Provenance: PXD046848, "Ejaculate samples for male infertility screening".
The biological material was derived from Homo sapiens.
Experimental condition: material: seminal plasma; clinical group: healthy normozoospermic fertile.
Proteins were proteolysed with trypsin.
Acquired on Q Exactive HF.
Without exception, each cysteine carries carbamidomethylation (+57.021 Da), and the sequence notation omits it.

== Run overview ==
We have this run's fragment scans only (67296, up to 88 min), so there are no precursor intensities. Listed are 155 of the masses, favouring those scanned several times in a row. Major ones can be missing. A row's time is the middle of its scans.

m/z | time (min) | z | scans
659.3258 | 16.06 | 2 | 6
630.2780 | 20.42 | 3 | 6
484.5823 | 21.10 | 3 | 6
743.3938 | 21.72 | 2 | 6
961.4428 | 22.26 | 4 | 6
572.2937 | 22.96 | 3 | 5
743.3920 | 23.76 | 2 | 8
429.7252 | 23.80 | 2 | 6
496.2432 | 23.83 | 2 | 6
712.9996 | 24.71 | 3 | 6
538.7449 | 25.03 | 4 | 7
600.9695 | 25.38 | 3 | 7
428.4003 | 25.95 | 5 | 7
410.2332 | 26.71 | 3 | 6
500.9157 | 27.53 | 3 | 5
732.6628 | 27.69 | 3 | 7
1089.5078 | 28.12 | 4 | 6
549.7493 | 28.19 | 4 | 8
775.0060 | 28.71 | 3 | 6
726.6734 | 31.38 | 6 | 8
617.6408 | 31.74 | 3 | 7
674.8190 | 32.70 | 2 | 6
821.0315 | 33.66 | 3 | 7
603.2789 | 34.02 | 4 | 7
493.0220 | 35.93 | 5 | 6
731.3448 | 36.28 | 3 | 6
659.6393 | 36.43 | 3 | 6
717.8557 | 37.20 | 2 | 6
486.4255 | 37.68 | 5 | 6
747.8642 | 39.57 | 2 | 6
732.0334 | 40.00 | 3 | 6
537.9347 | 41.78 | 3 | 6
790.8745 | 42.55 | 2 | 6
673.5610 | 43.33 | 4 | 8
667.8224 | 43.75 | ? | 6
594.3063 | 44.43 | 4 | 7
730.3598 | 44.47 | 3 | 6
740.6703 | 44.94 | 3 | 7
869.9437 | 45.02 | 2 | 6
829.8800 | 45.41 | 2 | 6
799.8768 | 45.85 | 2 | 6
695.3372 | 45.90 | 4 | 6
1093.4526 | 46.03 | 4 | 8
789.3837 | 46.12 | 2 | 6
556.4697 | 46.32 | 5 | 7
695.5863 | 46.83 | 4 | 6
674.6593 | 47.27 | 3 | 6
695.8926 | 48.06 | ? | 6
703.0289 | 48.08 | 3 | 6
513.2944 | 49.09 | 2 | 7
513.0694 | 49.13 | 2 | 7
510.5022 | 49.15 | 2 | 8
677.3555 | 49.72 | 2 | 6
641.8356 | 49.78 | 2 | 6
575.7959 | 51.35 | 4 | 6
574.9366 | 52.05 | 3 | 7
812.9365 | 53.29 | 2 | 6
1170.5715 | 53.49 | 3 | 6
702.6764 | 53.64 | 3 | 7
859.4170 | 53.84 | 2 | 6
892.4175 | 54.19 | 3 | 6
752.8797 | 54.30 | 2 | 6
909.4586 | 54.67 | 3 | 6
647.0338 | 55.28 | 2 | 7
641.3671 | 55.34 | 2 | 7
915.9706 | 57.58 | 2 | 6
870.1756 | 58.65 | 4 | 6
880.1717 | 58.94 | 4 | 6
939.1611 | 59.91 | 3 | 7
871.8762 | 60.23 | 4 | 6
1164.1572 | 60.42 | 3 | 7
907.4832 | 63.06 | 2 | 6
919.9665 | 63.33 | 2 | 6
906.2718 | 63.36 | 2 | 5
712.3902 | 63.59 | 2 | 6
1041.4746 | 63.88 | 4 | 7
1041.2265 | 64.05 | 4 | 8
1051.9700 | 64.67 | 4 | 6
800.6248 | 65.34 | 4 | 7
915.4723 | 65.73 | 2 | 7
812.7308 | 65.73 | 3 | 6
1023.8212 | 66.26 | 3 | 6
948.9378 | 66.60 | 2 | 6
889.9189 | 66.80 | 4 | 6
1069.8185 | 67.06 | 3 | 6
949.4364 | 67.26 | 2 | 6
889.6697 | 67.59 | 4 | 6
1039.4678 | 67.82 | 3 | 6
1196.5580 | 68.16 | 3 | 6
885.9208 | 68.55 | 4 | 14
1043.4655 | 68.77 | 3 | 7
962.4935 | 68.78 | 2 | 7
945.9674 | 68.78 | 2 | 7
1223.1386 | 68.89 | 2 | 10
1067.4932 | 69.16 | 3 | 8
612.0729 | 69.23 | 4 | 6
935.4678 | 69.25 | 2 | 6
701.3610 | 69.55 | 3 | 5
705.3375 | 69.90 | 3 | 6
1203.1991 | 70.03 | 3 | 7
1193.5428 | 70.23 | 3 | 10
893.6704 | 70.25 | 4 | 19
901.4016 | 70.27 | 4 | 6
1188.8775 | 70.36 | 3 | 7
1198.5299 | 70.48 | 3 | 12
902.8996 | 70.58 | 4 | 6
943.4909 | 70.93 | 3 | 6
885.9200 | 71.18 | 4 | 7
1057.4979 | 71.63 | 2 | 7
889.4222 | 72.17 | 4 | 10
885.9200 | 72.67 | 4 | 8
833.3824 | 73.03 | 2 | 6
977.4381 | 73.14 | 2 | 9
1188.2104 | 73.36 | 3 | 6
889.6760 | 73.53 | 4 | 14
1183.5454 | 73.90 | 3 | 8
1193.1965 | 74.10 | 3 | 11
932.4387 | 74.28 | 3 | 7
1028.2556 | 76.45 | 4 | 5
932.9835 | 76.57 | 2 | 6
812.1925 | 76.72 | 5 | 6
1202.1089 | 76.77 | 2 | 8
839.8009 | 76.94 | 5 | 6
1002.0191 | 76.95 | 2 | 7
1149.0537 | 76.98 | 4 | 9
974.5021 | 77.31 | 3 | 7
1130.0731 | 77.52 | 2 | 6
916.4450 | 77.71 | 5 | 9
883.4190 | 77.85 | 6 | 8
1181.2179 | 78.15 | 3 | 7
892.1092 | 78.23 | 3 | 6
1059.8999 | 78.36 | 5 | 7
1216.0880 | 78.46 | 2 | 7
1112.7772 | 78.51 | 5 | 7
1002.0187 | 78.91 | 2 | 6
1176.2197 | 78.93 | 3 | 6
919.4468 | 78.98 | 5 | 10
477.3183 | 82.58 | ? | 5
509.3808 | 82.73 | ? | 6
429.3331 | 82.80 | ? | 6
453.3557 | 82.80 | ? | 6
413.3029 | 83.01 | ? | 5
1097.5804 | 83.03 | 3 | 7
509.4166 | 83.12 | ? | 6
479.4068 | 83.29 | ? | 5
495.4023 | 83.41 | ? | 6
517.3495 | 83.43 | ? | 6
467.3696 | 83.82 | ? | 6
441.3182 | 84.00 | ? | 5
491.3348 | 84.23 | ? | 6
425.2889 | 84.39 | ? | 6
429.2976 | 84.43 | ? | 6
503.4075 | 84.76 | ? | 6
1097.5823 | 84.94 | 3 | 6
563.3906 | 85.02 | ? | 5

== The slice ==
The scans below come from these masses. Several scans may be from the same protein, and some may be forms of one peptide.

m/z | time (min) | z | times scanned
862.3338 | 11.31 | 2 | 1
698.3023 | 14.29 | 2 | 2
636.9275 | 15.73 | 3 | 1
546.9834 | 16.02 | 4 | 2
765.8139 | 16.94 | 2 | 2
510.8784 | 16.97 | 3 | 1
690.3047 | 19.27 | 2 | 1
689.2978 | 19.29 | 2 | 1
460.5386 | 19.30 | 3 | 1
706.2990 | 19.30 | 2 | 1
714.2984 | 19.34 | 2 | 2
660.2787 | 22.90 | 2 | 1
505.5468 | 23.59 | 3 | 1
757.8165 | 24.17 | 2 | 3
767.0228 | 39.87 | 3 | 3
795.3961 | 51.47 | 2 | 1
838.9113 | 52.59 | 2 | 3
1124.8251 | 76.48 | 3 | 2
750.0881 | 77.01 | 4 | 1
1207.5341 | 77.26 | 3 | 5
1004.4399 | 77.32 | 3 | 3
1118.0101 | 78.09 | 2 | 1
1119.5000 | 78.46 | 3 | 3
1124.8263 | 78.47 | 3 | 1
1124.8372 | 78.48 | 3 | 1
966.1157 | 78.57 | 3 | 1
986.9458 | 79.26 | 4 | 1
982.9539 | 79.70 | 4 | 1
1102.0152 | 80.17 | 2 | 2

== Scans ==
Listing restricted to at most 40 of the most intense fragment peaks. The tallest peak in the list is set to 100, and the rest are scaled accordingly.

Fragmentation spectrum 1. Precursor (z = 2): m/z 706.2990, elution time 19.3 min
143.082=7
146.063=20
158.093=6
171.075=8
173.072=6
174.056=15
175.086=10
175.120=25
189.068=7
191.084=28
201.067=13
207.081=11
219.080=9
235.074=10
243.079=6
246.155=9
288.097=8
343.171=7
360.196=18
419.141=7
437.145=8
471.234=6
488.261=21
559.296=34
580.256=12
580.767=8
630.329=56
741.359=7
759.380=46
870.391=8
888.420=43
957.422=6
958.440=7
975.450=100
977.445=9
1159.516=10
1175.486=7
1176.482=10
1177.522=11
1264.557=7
Rank 1: M[+15.9949]SW[+15.9949]SEEAAQNAR
Conf.: 90%
Also possible: none close
What each peak is:
- y(1), 175.120
- y(2), 246.155
- y(3), 360.196
- y(4), 488.261
- y(5), 559.296
- y(6), 630.329
- y(7), 759.380
- y(8), 888.420
- y(9), 975.450
- y(10), 1177.522
- y(11), 1264.557
- b(2), 235.074
- b(3), 437.145
- y(1)-NH3, 158.093
- y(3)-NH3, 343.171
- y(4)-NH3, 471.234
- y(7)-H2O, 741.359
- y(8)-H2O, 870.391
- y(9)-H2O, 957.422
- y(9)-NH3, 958.440
- y(10)-H2O, 1159.516
- y(10)-H2O²⁺, 580.256
- b(2)-CH4SO, 171.075
- b(3)-H2O, 419.141
- a(2), 207.081
- internal AA, 143.082

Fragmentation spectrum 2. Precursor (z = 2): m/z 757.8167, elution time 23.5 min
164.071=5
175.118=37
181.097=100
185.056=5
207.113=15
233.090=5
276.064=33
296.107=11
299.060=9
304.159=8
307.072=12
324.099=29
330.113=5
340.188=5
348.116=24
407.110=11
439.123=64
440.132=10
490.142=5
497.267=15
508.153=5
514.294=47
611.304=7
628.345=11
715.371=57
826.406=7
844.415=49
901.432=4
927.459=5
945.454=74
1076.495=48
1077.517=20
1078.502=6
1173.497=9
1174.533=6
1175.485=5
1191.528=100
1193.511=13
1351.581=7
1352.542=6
Rank 1: YCDMTESNPLER
Conf.: 99%
Also possible: none close
What each peak is:
- y(1), 175.118
- y(2), 304.159
- y(4), 514.294
- y(5), 628.345
- y(6), 715.371
- y(7), 844.415
- y(8), 945.454
- y(9), 1076.495
- y(10), 1191.528
- y(11), 1351.581
- b(2), 324.099
- b(3), 439.123
- y(4)-NH3, 497.267
- y(5)-NH3, 611.304
- y(7)-H2O, 826.406
- y(8)-H2O, 927.459
- y(10)-H2O, 1173.497
- a(2), 296.107
- internal CD, 276.064
- internal PLE, 340.188
- internal CDMT, 508.153

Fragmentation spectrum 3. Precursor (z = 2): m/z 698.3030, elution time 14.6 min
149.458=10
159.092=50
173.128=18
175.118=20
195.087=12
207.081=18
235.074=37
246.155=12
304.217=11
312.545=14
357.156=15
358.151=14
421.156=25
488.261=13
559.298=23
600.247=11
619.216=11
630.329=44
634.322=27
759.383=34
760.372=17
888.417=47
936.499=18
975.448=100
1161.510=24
Relative to scan 1, this peptide measures about 15.99 Da lighter. The peaks in common include that scan's y(1), y(2), y(4), y(5), y(6), y(7), y(8) and y(9). Shifted by that mass: scan 1's b(3) to 421.156, y(10) to 1161.510.
Rank 1: M[+15.9949]SWSEEAAQNAR
Conf.: 99%
Also possible: none close
What each peak is:
- y(1), 175.118
- y(2), 246.155
- y(4), 488.261
- y(5), 559.298
- y(6), 630.329
- y(7), 759.383
- y(8), 888.417
- y(9), 975.448
- y(10), 1161.510
- b(2), 235.074
- b(3), 421.156
- b(3)-CH4SO, 357.156
- b(5)-H2O, 619.216
- a(2), 207.081
- Imm-W, 159.092

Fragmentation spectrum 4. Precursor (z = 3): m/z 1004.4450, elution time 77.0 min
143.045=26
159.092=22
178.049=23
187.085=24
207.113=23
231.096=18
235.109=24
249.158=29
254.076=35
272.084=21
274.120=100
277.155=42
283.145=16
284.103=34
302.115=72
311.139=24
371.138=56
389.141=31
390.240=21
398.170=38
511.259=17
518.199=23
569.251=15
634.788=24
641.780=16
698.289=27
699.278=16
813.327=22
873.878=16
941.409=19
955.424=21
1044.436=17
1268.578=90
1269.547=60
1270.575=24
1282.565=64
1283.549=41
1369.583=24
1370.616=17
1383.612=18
Rank 1: unidentified

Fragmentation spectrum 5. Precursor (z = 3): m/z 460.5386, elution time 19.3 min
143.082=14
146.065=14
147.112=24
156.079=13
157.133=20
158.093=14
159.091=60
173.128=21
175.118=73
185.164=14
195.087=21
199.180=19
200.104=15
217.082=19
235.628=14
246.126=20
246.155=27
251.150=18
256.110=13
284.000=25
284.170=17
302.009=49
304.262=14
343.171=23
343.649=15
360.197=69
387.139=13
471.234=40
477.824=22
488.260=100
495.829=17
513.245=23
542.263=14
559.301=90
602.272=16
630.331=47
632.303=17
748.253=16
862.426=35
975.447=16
Relative to scan 3, the neutral mass is about 16.00 Da lighter. Shared peaks include scan 3's y(1), y(2), y(4), y(5), y(6) and y(9).
Rank 1: MSWSEEAAQNAR
Conf.: 99%
Also possible: none close
What each peak is:
- y(1), 175.118
- y(2), 246.155
- y(3), 360.197
- y(4), 488.260
- y(5), 559.301
- y(6), 630.331
- y(9), 975.447
- y(1)-NH3, 158.093
- y(3)-NH3, 343.171
- y(4)-NH3, 471.234
- y(5)-NH3, 542.263
- internal AA, 143.082
- internal AQ, 200.104
- internal SE, 217.082
- Imm-W, 159.091

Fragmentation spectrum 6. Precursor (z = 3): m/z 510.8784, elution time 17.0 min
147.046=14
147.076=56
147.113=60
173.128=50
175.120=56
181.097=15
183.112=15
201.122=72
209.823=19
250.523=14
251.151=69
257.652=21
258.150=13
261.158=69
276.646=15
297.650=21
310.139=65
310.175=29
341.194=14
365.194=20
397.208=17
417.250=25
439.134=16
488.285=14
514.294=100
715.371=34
Relative to scan 2, the neutral mass is about 15.99 Da heavier. Recurring here: that scan's b(3), y(1), y(4) and y(6).
Rank 1: YCDM[+15.9949]TESNPLER
Conf.: 90%
Also possible: none close
What each peak is:
- y(1), 175.120
- y(3), 417.250
- y(4), 514.294
- y(4)²⁺, 257.652
- y(6), 715.371
- b(3), 439.134

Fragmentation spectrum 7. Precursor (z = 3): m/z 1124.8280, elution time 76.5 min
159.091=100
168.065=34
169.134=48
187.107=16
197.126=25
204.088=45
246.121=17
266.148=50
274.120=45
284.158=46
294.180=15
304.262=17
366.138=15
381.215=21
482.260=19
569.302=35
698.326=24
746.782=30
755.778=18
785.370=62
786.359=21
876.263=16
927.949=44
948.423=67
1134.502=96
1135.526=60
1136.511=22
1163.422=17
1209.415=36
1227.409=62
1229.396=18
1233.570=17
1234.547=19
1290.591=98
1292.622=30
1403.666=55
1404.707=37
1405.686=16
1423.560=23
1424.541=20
Rank 1: CGENMHM[+15.9949]TSYPVSWSSVIGVWYSESTSFK
Conf.: 55%
Also possible: CGENM[+15.9949]HMTSYPVSWSSVIGVWYSESTSFK (confidence 40%)
The doubt is over which residue is modified.
What each peak is, assuming the first:
- y(2), 294.180
- y(3), 381.215
- y(4), 482.260
- y(5), 569.302
- y(6), 698.326
- y(7), 785.370
- y(8), 948.423
- y(9), 1134.502
- y(10), 1233.570
- y(11), 1290.591
- y(12), 1403.666
- b(7), 876.263
- b(10), 1227.409
- b(12), 1423.560
- b(13)²⁺, 755.778
- b(10)-CH4SO, 1163.422
- b(10)-H2O, 1209.415
- b(13)-H2O²⁺, 746.782
- internal PV-CO, 169.134
- internal VS, 187.107
- internal PV, 197.126
- internal PVS-H2O, 266.148
- internal PVS, 284.158
- Imm-W, 159.091

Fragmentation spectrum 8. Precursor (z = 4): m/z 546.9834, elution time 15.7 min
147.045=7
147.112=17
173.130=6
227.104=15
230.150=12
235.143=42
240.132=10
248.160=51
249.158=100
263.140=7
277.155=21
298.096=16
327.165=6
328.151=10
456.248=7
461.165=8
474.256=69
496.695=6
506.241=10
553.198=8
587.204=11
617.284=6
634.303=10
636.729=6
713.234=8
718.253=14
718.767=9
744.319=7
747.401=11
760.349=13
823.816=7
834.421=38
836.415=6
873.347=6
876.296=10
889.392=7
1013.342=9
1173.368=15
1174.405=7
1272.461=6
Rank 1: YLYVCHYCHEGNDPETK
Conf.: 99%
Also possible: none close
What each peak is:
- y(1), 147.112
- y(2), 248.160
- y(4), 474.256
- y(7), 760.349
- y(8), 889.392
- y(13)²⁺, 823.816
- y(14)²⁺, 873.347
- b(2), 277.155
- y(2)-H2O, 230.150
- y(4)-H2O, 456.248
- a(2), 249.158
- internal PE, 227.104
- internal YV-CO, 235.143
- internal YV, 263.140
- internal CH, 298.096
- internal PET, 328.151

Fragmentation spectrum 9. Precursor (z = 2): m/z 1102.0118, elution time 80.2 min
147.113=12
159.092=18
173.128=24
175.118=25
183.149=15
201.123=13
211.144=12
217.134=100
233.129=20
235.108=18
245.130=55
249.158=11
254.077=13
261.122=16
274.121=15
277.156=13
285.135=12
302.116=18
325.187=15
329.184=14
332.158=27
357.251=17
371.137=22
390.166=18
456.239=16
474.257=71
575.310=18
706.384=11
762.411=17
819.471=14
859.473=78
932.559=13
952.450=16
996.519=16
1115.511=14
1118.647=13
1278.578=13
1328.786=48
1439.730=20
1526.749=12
Rank 1: DWSFYLLYYTEFTPTEK
Conf.: 90%
Also possible: none close
What each peak is:
- y(1), 147.113
- y(4), 474.257
- y(5), 575.310
- y(8), 952.450
- y(9), 1115.511
- y(10), 1278.578
- b(2), 302.116
- y(4)-H2O, 456.239
- b(3)-H2O, 371.137
- a(2), 274.121
- Imm-W, 159.092

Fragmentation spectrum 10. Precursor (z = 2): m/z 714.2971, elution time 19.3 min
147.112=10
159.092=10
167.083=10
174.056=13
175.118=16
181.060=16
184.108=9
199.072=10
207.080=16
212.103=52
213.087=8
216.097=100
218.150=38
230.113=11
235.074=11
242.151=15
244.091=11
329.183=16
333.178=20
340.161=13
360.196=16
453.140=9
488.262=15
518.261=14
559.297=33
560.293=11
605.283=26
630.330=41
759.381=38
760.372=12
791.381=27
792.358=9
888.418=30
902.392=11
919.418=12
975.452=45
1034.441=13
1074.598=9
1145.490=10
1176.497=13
Compared with scan 1, this peptide measures about 16.00 Da heavier. Shared peaks include that scan's y(1), y(3), y(4), y(5), y(6), y(7), y(8) and y(9). Moved by the same mass: that scan's b(3) to 453.140.
Rank 1: M[+15.9949]SW[+31.9898]SEEAAQNAR
Conf.: 90%
Also possible: none close
What each peak is:
- y(1), 175.118
- y(3), 360.196
- y(4), 488.262
- y(5), 559.297
- y(6), 630.330
- y(7), 759.381
- y(8), 888.418
- y(9), 975.452
- b(2), 235.074
- b(3), 453.140
- y(10)-NH3, 1176.497
- a(2), 207.080
- Imm-W, 159.092

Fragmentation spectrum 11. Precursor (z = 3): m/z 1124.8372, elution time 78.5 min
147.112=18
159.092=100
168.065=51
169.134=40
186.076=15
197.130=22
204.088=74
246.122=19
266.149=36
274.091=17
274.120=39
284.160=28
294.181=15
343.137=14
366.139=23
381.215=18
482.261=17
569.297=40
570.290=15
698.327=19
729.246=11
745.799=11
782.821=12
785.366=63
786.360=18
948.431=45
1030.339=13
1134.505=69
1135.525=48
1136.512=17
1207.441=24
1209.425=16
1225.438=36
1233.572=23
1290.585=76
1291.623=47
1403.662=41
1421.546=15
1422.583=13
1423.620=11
Rank 1: CGENMHM[+15.9949]TSYPVSWSSVIGVWYSESTSFK
Conf.: 70%
Also possible: CGENM[+15.9949]HMTSYPVSWSSVIGVWYSESTSFK (confidence 10%); CGENMHMTSYPVSW[+15.9949]SSVIGVWYSESTSFK (confidence 10%)
The doubt is over which residue is modified.
What each peak is, assuming the first:
- y(1), 147.112
- y(2), 294.181
- y(3), 381.215
- y(4), 482.261
- y(5), 569.297
- y(6), 698.327
- y(7), 785.366
- y(8), 948.431
- y(9), 1134.505
- y(10), 1233.572
- y(11), 1290.585
- y(12), 1403.662
- b(6), 729.246
- b(10)-H2O, 1209.425
- internal PV-CO, 169.134
- internal PV, 197.130
- internal SW-CO, 246.122
- internal PVS-H2O, 266.149
- internal SW, 274.120
- internal PVS, 284.160
- Imm-W, 159.092

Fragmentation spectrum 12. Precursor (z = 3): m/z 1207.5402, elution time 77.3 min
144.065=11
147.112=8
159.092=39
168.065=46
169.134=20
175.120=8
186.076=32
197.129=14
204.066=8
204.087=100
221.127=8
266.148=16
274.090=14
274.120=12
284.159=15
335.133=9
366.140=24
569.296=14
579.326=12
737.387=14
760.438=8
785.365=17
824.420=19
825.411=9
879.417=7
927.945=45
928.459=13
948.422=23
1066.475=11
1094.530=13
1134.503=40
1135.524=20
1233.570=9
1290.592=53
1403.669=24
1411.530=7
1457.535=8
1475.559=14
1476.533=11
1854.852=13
Rank 1: TFCGENMHM[+15.9949]TSYPVSWSSVIGVWYSESTSFK
Conf.: 45%
Also possible: TFCGENM[+15.9949]HMTSYPVSWSSVIGVWYSESTSFK (confidence 40%)
The doubt is over which residue is modified.
What each peak is, assuming the first:
- y(1), 147.112
- y(5), 569.296
- y(7), 785.365
- y(8), 948.422
- y(9), 1134.503
- y(10), 1233.570
- y(11), 1290.592
- y(12), 1403.669
- b(12)-CH4SO, 1411.530
- b(12)-H2O, 1457.535
- a(2), 221.127
- internal PVS-H2O, 266.148
- internal PVS, 284.159
- Imm-W, 159.092

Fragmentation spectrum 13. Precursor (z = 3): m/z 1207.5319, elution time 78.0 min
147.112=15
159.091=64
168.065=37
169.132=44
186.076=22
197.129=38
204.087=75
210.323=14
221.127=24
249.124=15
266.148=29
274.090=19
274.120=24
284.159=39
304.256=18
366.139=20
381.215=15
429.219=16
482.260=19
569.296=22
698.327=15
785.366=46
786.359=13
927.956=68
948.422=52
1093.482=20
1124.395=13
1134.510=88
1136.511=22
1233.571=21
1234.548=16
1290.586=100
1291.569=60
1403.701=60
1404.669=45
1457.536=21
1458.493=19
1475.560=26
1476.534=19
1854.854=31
Rank 1: TFCGENMHM[+15.9949]TSYPVSWSSVIGVWYSESTSFK
Conf.: 50%
Also possible: TFCGENM[+15.9949]HMTSYPVSWSSVIGVWYSESTSFK (confidence 35%)
The doubt is over which residue is modified.
What each peak is, assuming the first:
- y(1), 147.112
- y(3), 381.215
- y(4), 482.260
- y(5), 569.296
- y(6), 698.327
- y(7), 785.366
- y(8), 948.422
- y(9), 1134.510
- y(10), 1233.571
- y(11), 1290.586
- y(12), 1403.701
- b(2), 249.124
- b(9), 1124.395
- b(12), 1475.560
- b(12)-H2O, 1457.536
- b(12)-NH3, 1458.493
- a(2), 221.127
- internal PV-CO, 169.132
- internal PV, 197.129
- internal PVS-H2O, 266.148
- internal SW, 274.120
- internal PVS, 284.159
- Imm-W, 159.091

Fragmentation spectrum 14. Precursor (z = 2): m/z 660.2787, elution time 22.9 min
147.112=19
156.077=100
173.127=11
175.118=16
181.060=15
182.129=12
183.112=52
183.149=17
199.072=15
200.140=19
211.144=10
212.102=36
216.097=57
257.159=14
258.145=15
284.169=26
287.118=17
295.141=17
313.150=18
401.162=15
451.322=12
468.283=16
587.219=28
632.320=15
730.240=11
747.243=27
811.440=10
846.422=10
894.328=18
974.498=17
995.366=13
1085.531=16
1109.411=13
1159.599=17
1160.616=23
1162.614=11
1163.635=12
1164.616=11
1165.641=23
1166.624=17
Rank 1: LPNTFCGENMH
Conf.: 99%
Also possible: none close
What each peak is:
- y(1), 156.077
- y(2), 287.118
- y(3), 401.162
- y(5), 587.219
- y(6), 747.243
- y(7), 894.328
- y(8), 995.366
- y(9), 1109.411
- b(2), 211.144
- y(6)-NH3, 730.240
- a(2), 183.149
- internal PNT-H2O, 295.141
- internal PNT, 313.150

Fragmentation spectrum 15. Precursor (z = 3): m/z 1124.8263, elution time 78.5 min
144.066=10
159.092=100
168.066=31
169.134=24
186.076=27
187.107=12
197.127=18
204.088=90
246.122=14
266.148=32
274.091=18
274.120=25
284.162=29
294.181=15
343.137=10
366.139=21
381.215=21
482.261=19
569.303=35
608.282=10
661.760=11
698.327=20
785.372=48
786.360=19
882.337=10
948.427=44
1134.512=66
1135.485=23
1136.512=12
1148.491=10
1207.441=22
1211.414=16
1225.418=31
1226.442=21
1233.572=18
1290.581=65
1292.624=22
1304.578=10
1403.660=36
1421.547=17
Rank 1: CGENMHMTSYPVSW[+15.9949]SSVIGVWYSESTSFK
Conf.: 45%
Also possible: CGENMHM[+15.9949]TSYPVSWSSVIGVWYSESTSFK (confidence 25%); CGENM[+15.9949]HMTSYPVSWSSVIGVWYSESTSFK (confidence 15%)
The doubt is over which residue is modified.
What each peak is, assuming the first:
- y(2), 294.181
- y(3), 381.215
- y(4), 482.261
- y(5), 569.303
- y(6), 698.327
- y(7), 785.372
- y(8), 948.427
- y(9), 1134.512
- y(10), 1233.572
- y(11), 1290.581
- y(12), 1403.660
- b(10), 1211.414
- y(10)-H2O²⁺, 608.282
- internal PV-CO, 169.134
- internal VS, 187.107
- internal PV, 197.127
- internal PVS-H2O, 266.148
- internal PVS, 284.162
- Imm-W, 159.092

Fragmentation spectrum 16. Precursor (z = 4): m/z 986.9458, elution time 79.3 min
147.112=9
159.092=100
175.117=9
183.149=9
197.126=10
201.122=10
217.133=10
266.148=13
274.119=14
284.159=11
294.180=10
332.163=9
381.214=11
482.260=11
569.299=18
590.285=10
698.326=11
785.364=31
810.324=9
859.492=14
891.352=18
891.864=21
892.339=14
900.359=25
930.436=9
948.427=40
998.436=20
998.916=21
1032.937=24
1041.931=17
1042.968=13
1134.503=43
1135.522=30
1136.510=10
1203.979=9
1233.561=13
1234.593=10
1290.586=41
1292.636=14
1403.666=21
Rank 1: LPNTFCGENMHM[+15.9949]TSYPVSWSSVIGVWYSESTSFK
Conf.: 45%
Also possible: LPNTFCGENM[+15.9949]HMTSYPVSWSSVIGVWYSESTSFK (confidence 45%)
The doubt is over which residue is modified.
What each peak is, assuming the first:
- y(1), 147.112
- y(2), 294.180
- y(3), 381.214
- y(4), 482.260
- y(5), 569.299
- y(6), 698.326
- y(7), 785.364
- y(8), 948.427
- y(9), 1134.503
- y(10), 1233.561
- y(11), 1290.586
- y(12), 1403.666
- b(15)²⁺, 900.359
- b(17)²⁺, 998.436
- b(18)²⁺, 1041.931
- y(8)-H2O, 930.436
- b(14)-NH3²⁺, 810.324
- b(15)-H2O²⁺, 891.352
- b(15)-NH3²⁺, 891.864
- b(18)-H2O²⁺, 1032.937
- a(2), 183.149
- internal PV, 197.126
- internal PVS-H2O, 266.148
- internal SW, 274.119
- internal PVS, 284.159
- Imm-W, 159.092

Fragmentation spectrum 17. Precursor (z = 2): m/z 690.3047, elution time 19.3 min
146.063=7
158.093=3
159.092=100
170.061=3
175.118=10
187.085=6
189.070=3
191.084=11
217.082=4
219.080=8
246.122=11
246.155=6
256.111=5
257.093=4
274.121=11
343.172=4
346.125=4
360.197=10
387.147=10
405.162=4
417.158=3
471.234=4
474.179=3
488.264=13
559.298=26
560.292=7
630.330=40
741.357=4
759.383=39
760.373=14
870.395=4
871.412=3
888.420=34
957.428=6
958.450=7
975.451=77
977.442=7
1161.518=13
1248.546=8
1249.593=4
Same neutral mass as scan 5, in a different charge state and at about the same time. Recurring here: that scan's y(1), y(2), y(3), y(4), y(5), y(6) and y(9).
Rank 1: MSWSEEAAQNAR
Conf.: 99%
Also possible: none close
What each peak is:
- y(1), 175.118
- y(2), 246.155
- y(3), 360.197
- y(4), 488.264
- y(5), 559.298
- y(6), 630.330
- y(7), 759.383
- y(8), 888.420
- y(9), 975.451
- y(10), 1161.518
- y(11), 1248.546
- b(2), 219.080
- b(3), 405.162
- y(1)-NH3, 158.093
- y(3)-NH3, 343.172
- y(4)-NH3, 471.234
- y(7)-H2O, 741.357
- y(8)-H2O, 870.395
- y(9)-H2O, 957.428
- b(3)-H2O, 387.147
- b(4)-H2O, 474.179
- a(2), 191.084
- internal SE, 217.082
- internal SW-CO, 246.122
- internal SW-H2O, 256.111
- internal SW, 274.121
- internal SEE, 346.125
- Imm-W, 159.092

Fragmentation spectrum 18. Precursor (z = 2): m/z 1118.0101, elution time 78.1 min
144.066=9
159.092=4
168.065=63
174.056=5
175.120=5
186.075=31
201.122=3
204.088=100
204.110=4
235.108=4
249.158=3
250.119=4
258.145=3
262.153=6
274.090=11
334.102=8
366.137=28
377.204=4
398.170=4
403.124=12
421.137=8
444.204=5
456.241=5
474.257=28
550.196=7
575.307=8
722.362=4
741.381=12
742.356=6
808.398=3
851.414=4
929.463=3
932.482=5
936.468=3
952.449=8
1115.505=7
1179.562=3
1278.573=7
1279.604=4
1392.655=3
Relative to scan 9, the neutral mass is about 32.00 Da heavier. The peaks in common include that scan's y(4), y(5), y(8), y(9) and y(10).
Rank 1: DW[+31.9898]SFYLLYYTEFTPTEK
Conf.: 90%
Also possible: none close
What each peak is:
- y(3), 377.204
- y(4), 474.257
- y(5), 575.307
- y(6), 722.362
- y(7), 851.414
- y(8), 952.449
- y(9), 1115.505
- y(10), 1278.573
- b(2), 334.102
- b(3), 421.137
- y(2)-H2O, 258.145
- y(4)-H2O, 456.241
- b(3)-H2O, 403.124
- b(4)-H2O, 550.196
- internal SFY, 398.170
- Imm-W, 159.092

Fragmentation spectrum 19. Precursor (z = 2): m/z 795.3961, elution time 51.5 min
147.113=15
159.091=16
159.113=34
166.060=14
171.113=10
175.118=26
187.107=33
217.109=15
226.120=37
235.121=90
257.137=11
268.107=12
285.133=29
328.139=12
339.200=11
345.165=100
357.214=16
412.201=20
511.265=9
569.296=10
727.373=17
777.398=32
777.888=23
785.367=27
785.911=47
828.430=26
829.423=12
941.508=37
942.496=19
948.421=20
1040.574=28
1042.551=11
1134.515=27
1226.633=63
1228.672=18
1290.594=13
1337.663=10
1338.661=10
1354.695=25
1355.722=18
Rank 1: SVIGVWYSESTSFK
Conf.: 99%
Also possible: none close
What each peak is:
- y(1), 147.113
- y(5), 569.296
- y(7), 785.367
- y(8), 948.421
- y(9), 1134.515
- y(11), 1290.594
- b(2), 187.107
- b(4), 357.214
- b(4)-H2O, 339.200
- a(2), 159.113
- Imm-W, 159.091

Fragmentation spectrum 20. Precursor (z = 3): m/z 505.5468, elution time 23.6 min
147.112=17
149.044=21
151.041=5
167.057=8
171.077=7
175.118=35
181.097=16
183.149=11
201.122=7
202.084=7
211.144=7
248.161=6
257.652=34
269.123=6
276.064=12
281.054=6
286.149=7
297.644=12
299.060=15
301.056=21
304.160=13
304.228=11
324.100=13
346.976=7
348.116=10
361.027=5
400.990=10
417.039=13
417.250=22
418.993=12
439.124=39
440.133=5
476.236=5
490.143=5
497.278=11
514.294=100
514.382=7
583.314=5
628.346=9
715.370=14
The same neutral mass as scan 2, in a different charge state and at about the same time. Shared peaks include that scan's b(2), b(3), y(1), y(2), y(4), y(5) and y(6).
Rank 1: YCDMTESNPLER
Conf.: 99%
Also possible: none close
What each peak is:
- y(1), 175.118
- y(2), 304.160
- y(3), 417.250
- y(4), 514.294
- y(4)²⁺, 257.652
- y(5), 628.346
- y(6), 715.370
- b(2), 324.100
- b(3), 439.124
- y(2)-H2O, 286.149
- y(4)-NH3, 497.278
- internal PL-CO, 183.149
- internal PL, 211.144
- internal CD, 276.064

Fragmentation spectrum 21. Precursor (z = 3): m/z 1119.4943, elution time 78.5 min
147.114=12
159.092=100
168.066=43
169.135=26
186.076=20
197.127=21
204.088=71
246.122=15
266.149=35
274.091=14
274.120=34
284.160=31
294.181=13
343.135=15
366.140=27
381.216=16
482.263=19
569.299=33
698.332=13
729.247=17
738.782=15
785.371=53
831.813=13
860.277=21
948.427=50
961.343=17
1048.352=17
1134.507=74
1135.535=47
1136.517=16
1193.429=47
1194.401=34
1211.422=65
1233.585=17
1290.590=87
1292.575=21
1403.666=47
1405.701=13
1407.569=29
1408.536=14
Relative to scan 19, the neutral mass is about 1766.68 Da heavier. Shared peaks include that scan's y(1), y(5), y(7), y(8), y(9) and y(11).
Rank 1: CGENMHMTSYPVSWSSVIGVWYSESTSFK
Conf.: 99%
Also possible: none close
What each peak is:
- y(1), 147.114
- y(2), 294.181
- y(3), 381.216
- y(4), 482.263
- y(5), 569.299
- y(6), 698.332
- y(7), 785.371
- y(8), 948.427
- y(9), 1134.507
- y(10), 1233.585
- y(11), 1290.590
- y(12), 1403.666
- b(6), 729.247
- b(7), 860.277
- b(8), 961.343
- b(9), 1048.352
- b(10), 1211.422
- b(12), 1407.569
- b(10)-H2O, 1193.429
- b(10)-NH3, 1194.401
- b(13)-H2O²⁺, 738.782
- b(14)-H2O²⁺, 831.813
- internal PV-CO, 169.135
- internal PV, 197.127
- internal SW-CO, 246.122
- internal PVS-H2O, 266.149
- internal SW, 274.120
- internal PVS, 284.160
- Imm-W, 159.092

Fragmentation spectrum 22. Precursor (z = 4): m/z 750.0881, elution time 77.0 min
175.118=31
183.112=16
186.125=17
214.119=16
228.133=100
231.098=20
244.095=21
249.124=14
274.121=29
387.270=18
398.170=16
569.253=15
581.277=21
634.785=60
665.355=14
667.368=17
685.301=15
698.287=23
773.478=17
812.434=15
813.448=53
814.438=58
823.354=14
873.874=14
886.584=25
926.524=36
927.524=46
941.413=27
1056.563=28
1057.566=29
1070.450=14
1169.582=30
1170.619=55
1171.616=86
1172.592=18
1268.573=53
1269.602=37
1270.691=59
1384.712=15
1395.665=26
Rank 1: DWSFYLLYYTEFTPTEKDEYACR
Conf.: 90%
Also possible: none close
What each peak is:
- y(1), 175.118
- y(4), 569.253
- y(5), 698.287
- y(7), 941.413
- y(8), 1070.450
- y(10), 1268.573
- y(10)²⁺, 634.785
- y(11)²⁺, 685.301
- y(13)²⁺, 823.354
- y(14)²⁺, 873.874
- a(2), 274.121
- internal SFY, 398.170

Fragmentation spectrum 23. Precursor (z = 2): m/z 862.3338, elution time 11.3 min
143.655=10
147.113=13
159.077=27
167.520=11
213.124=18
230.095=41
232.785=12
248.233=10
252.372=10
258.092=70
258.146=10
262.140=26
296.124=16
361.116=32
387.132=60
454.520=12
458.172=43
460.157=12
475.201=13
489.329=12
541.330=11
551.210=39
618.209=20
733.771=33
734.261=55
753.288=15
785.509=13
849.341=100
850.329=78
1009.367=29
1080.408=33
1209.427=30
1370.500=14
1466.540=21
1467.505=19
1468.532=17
Rank 1: TGVPCEACPSNCEDK
Conf.: 90%
Also possible: none close
What each peak is:
- y(1), 147.113
- y(2), 262.140
- y(4), 551.210
- y(7), 849.341
- y(8), 1009.367
- y(9), 1080.408
- y(12), 1466.540
- y(12)²⁺, 733.771
- b(2), 159.077
- b(3), 258.146
- internal CEA, 361.116
- internal PCE, 387.132
- internal PCEA, 458.172

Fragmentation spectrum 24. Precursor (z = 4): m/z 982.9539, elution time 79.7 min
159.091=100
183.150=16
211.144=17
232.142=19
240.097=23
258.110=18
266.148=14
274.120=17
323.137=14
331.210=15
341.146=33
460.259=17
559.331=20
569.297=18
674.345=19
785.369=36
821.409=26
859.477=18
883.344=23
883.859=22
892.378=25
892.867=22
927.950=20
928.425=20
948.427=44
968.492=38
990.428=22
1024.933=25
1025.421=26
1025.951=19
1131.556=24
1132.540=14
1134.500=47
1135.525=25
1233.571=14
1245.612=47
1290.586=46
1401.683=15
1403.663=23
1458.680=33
Against scan 21, the neutral mass is about 572.33 Da heavier. Shared peaks include that scan's y(5), y(7), y(8), y(9), y(10), y(11) and y(12).
Rank 1: LPNTFCGENMHMTSYPVSWSSVIGVWYSESTSFK
Conf.: 90%
Also possible: none close
What each peak is:
- y(5), 569.297
- y(7), 785.369
- y(8), 948.427
- y(9), 1134.500
- y(10), 1233.571
- y(11), 1290.586
- y(12), 1403.663
- b(2), 211.144
- b(15)²⁺, 892.378
- b(17)²⁺, 990.428
- b(15)-H2O²⁺, 883.344
- b(15)-NH3²⁺, 883.859
- b(18)-H2O²⁺, 1024.933
- b(18)-NH3²⁺, 1025.421
- a(2), 183.150
- internal SW, 274.120
- Imm-W, 159.091
Probable second peptide in the scan: EQTFGGVNYFFDVEVGR/2 at m/z 982.46, with y(2) 232.142, b(2) 258.110, y(3) 331.210, y(6) 674.345, y(7) 821.409, y(12) 1401.683

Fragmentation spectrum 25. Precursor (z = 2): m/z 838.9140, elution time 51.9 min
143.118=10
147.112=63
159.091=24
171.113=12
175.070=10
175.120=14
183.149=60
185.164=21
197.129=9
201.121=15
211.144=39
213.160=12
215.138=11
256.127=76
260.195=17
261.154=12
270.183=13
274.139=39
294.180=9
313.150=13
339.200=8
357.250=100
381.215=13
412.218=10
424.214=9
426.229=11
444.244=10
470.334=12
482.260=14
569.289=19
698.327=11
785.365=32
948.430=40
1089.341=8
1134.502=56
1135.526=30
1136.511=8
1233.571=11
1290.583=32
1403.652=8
Against scan 19, this peptide measures about 87.04 Da heavier. Recurring here: scan 19's y(1), y(5), y(7), y(8), y(9) and y(11). Shifted by that mass: scan 19's b(2) to 274.139 (b(3) here), b(4) to 444.244 (b(5) here).
Rank 1: SSVIGVWYSESTSFK
Conf.: 99%
Also possible: none close
What each peak is:
- y(1), 147.112
- y(2), 294.180
- y(3), 381.215
- y(4), 482.260
- y(5), 569.289
- y(6), 698.327
- y(7), 785.365
- y(8), 948.430
- y(9), 1134.502
- y(10), 1233.571
- y(11), 1290.583
- b(2), 175.070
- b(3), 274.139
- b(5), 444.244
- b(3)-H2O, 256.127
- b(5)-H2O, 426.229
- internal IG-CO, 143.118
- internal IG, 171.113
- internal VI-CO, 185.164
- internal VI, 213.160
- internal VIG, 270.183
- Imm-W, 159.091

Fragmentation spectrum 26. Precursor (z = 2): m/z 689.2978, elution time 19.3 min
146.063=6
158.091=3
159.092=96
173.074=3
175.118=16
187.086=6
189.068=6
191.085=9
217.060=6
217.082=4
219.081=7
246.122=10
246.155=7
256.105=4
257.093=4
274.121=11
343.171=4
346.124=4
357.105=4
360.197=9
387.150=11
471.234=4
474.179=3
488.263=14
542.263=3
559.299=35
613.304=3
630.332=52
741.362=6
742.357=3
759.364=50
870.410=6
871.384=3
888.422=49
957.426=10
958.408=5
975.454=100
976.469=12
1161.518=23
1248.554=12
Compared with scan 3, the neutral mass is about 18.01 Da lighter. The peaks in common include scan 3's y(1), y(2), y(4), y(5), y(6), y(8), y(9) and y(10). Moved by the same mass: that scan's b(2) to 217.060.
Rank 1: M[+15.9949]S[-18.0106]WSEEAAQNAR
Conf.: 90%
Also possible: none close
What each peak is:
- y(1), 175.118
- y(2), 246.155
- y(3), 360.197
- y(4), 488.263
- y(5), 559.299
- y(6), 630.332
- y(7), 759.364
- y(8), 888.422
- y(9), 975.454
- y(10), 1161.518
- b(2), 217.060
- y(1)-NH3, 158.091
- y(3)-NH3, 343.171
- y(4)-NH3, 471.234
- y(5)-NH3, 542.263
- y(6)-NH3, 613.304
- y(7)-H2O, 741.362
- y(7)-NH3, 742.357
- y(8)-H2O, 870.410
- y(8)-NH3, 871.384
- y(9)-H2O, 957.426
- y(9)-NH3, 958.408
- a(2), 189.068
- internal SE, 217.082
- internal S[-18.0106]W, 256.105
- internal SEE, 346.124
- Imm-W, 159.092

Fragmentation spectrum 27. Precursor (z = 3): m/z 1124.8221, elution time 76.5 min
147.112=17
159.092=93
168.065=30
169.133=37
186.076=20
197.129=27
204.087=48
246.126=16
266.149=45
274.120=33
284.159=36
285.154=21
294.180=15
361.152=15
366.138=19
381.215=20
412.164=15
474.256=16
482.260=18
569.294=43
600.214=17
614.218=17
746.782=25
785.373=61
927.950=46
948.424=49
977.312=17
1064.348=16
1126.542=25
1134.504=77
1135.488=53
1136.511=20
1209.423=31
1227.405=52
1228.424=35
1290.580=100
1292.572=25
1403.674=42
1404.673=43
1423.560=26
Compared with scan 21, the neutral mass is about 15.98 Da heavier. Shared peaks include that scan's y(3), y(4), y(5), y(7), y(8), y(9), y(11) and y(12). Moved by the same mass: scan 21's b(8) to 977.312, b(9) to 1064.348, b(10) to 1227.405, b(12) to 1423.560.
Rank 1: CGENMHM[+15.9949]TSYPVSWSSVIGVWYSESTSFK
Conf.: 60%
Also possible: CGENM[+15.9949]HMTSYPVSWSSVIGVWYSESTSFK (confidence 40%)
The doubt is over which residue is modified.
What each peak is, assuming the first:
- y(1), 147.112
- y(2), 294.180
- y(3), 381.215
- y(4), 482.260
- y(5), 569.294
- y(5)²⁺, 285.154
- y(7), 785.373
- y(8), 948.424
- y(9), 1134.504
- y(11), 1290.580
- y(12), 1403.674
- b(8), 977.312
- b(9), 1064.348
- b(10), 1227.405
- b(10)²⁺, 614.218
- b(12), 1423.560
- b(10)-H2O, 1209.423
- b(13)-H2O²⁺, 746.782
- internal PV-CO, 169.133
- internal PV, 197.129
- internal PVS-H2O, 266.149
- internal SW, 274.120
- internal PVS, 284.159
- internal SWS, 361.152
- Imm-W, 159.092
- y(12) M+1, 1404.673

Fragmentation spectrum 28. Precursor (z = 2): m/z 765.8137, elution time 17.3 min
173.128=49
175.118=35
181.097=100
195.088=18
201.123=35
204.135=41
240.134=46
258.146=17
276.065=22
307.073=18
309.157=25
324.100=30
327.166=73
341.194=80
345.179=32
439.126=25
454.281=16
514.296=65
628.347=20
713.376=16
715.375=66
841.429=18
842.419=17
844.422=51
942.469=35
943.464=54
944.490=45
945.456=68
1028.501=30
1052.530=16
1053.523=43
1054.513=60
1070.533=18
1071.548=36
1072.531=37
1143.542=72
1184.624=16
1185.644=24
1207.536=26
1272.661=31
Same neutral mass as scan 6, in a different charge state and at about the same time. Shared peaks include scan 6's b(3), y(1), y(4) and y(6).
Rank 1: YCDM[+15.9949]TESNPLER
Conf.: 99%
Also possible: none close
What each peak is:
- y(1), 175.118
- y(4), 514.296
- y(5), 628.347
- y(6), 715.375
- y(7), 844.422
- y(8), 945.456
- y(10), 1207.536
- b(2), 324.100
- b(3), 439.126
- y(9)-CH4SO, 1028.501

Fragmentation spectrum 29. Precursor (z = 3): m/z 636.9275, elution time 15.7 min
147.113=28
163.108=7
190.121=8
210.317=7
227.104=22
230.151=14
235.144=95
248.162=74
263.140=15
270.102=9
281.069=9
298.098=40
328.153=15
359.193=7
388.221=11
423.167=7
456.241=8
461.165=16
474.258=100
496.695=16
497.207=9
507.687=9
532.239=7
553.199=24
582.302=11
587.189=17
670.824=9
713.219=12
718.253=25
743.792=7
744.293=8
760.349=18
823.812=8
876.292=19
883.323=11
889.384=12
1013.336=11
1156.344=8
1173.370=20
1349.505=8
Against scan 8, this peptide measures about 276.14 Da lighter. Shared peaks include that scan's y(1), y(2), y(4), y(7), y(8) and y(13)²⁺.
Rank 1: YVCHYCHEGNDPETK
Conf.: 99%
Also possible: none close
What each peak is:
- y(1), 147.113
- y(2), 248.162
- y(4), 474.258
- y(7), 760.349
- y(8), 889.384
- y(12)²⁺, 743.792
- y(13)²⁺, 823.812
- b(2), 263.140
- b(3), 423.167
- b(6), 883.323
- b(11)²⁺, 718.253
- y(2)-H2O, 230.151
- y(3)-H2O, 359.193
- y(4)-H2O, 456.241
- a(2), 235.144
- internal PE, 227.104
- internal CH-CO, 270.102
- internal CH, 298.098
- internal PET, 328.153
- y(12)²⁺ M+1, 744.293

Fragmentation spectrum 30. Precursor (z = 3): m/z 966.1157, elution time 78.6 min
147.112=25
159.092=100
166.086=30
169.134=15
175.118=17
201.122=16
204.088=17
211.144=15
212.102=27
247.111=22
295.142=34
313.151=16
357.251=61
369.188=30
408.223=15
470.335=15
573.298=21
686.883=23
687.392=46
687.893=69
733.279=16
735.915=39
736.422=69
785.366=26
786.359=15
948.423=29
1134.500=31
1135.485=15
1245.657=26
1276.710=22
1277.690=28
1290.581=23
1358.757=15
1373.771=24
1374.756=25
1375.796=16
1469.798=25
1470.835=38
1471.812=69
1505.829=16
Against scan 21, this peptide measures about 460.14 Da lighter. The peaks in common include scan 21's y(1), y(7), y(8), y(9) and y(11).
Rank 1: MHMTSYPVSWSSVIGVWYSESTSFK
Conf.: 60%
Also possible: none close
What each peak is:
- y(1), 147.112
- y(7), 785.366
- y(8), 948.423
- y(9), 1134.500
- y(11), 1290.581
- b(6)-H2O, 733.279
- Imm-W, 159.092

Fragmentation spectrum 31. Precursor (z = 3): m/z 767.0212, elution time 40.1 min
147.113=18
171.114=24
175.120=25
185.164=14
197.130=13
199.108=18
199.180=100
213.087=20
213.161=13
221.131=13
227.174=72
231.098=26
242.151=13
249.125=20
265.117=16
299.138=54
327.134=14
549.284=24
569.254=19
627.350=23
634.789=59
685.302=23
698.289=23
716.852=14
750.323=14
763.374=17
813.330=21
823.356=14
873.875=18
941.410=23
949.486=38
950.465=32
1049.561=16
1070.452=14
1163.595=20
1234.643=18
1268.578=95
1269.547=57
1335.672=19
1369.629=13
Against scan 22, this peptide measures about 698.28 Da lighter. The peaks in common include that scan's y(5), y(7), y(8), y(10), y(10)²⁺, y(11)²⁺, y(13)²⁺ and y(14)²⁺.
Rank 1: LLYYTEFTPTEKDEYACR
Conf.: 99%
Also possible: none close
What each peak is:
- y(1), 175.120
- y(4), 569.254
- y(5), 698.289
- y(6), 813.330
- y(7), 941.410
- y(8), 1070.452
- y(10), 1268.578
- y(10)²⁺, 634.789
- y(11), 1369.629
- y(11)²⁺, 685.302
- y(13)²⁺, 823.356
- y(14)²⁺, 873.875
- b(2), 227.174
- y(12)-NH3²⁺, 750.323
- a(2), 199.180
- internal TP-CO, 171.114
- internal TP, 199.108
- internal TE-H2O, 213.087
- internal TE, 231.098
- internal YT, 265.117
- internal YY-CO, 299.138
- internal YY, 327.134

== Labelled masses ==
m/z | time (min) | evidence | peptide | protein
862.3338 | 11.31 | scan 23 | TGVPCEACPSNCEDK | CRISP1
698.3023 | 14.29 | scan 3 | M[+15.9949]SWSEEAAQNAR | CRISP1
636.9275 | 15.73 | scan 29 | YVCHYCHEGNDPETK | CRISP1
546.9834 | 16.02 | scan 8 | YLYVCHYCHEGNDPETK | CRISP1
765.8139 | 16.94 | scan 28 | YCDM[+15.9949]TESNPLER | CRISP1
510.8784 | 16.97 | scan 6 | YCDM[+15.9949]TESNPLER | CRISP1
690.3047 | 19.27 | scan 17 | MSWSEEAAQNAR | CRISP1
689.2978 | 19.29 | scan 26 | M[+15.9949]S[-18.0106]WSEEAAQNAR | CRISP1
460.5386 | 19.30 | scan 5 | MSWSEEAAQNAR | CRISP1
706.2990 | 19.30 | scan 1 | M[+15.9949]SW[+15.9949]SEEAAQNAR | CRISP1
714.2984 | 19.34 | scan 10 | M[+15.9949]SW[+31.9898]SEEAAQNAR | CRISP1
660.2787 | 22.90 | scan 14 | LPNTFCGENMH | CRISP1
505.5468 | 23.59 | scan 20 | YCDMTESNPLER | CRISP1
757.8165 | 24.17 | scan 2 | YCDMTESNPLER | CRISP1
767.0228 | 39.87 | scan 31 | LLYYTEFTPTEKDEYACR | B2M
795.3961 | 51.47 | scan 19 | SVIGVWYSESTSFK | CRISP1
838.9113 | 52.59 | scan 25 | SSVIGVWYSESTSFK | CRISP1
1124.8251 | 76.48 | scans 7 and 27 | CGENMHM[+15.9949]TSYPVSWSSVIGVWYSESTSFK (site uncertain) | CRISP1
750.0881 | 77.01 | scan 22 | DWSFYLLYYTEFTPTEKDEYACR | B2M
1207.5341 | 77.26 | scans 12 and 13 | TFCGENMHM[+15.9949]TSYPVSWSSVIGVWYSESTSFK (site uncertain) | CRISP1
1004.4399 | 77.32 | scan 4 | unlabelled | -
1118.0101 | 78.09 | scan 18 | DW[+31.9898]SFYLLYYTEFTPTEK | B2M
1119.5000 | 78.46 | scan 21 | CGENMHMTSYPVSWSSVIGVWYSESTSFK | CRISP1
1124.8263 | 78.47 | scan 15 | CGENMHMTSYPVSW[+15.9949]SSVIGVWYSESTSFK (site uncertain) | CRISP1
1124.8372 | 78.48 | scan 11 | CGENMHM[+15.9949]TSYPVSWSSVIGVWYSESTSFK (site uncertain) | CRISP1
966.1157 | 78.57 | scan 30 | MHMTSYPVSWSSVIGVWYSESTSFK (uncertain) | CRISP1, if the peptide is right
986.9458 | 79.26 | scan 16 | LPNTFCGENMHM[+15.9949]TSYPVSWSSVIGVWYSESTSFK (site uncertain) | CRISP1
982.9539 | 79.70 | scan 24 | LPNTFCGENMHMTSYPVSWSSVIGVWYSESTSFK | CRISP1
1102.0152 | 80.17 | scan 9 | DWSFYLLYYTEFTPTEK | B2M

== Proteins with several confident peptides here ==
- Scans 1, 2, 3, 5, 6, 7, 8, 10, 11, 12, 13, 14, 15, 16, 17, 19, 20, 21, 23, 24, 25, 26, 27, 28 and 29: 11 peptides of Cysteine-rich secretory protein 1 (CRISP1, P54107). These scans cover residues 65-76, 81-92, 94-127, 169-185 and 191-205 of its 249 residues. Scan 30 may belong here too.
- Scans 9, 18, 22 and 31: 3 peptides of Beta-2-microglobulin (B2M, P61769). These scans cover residues 79-101 of its 119 residues.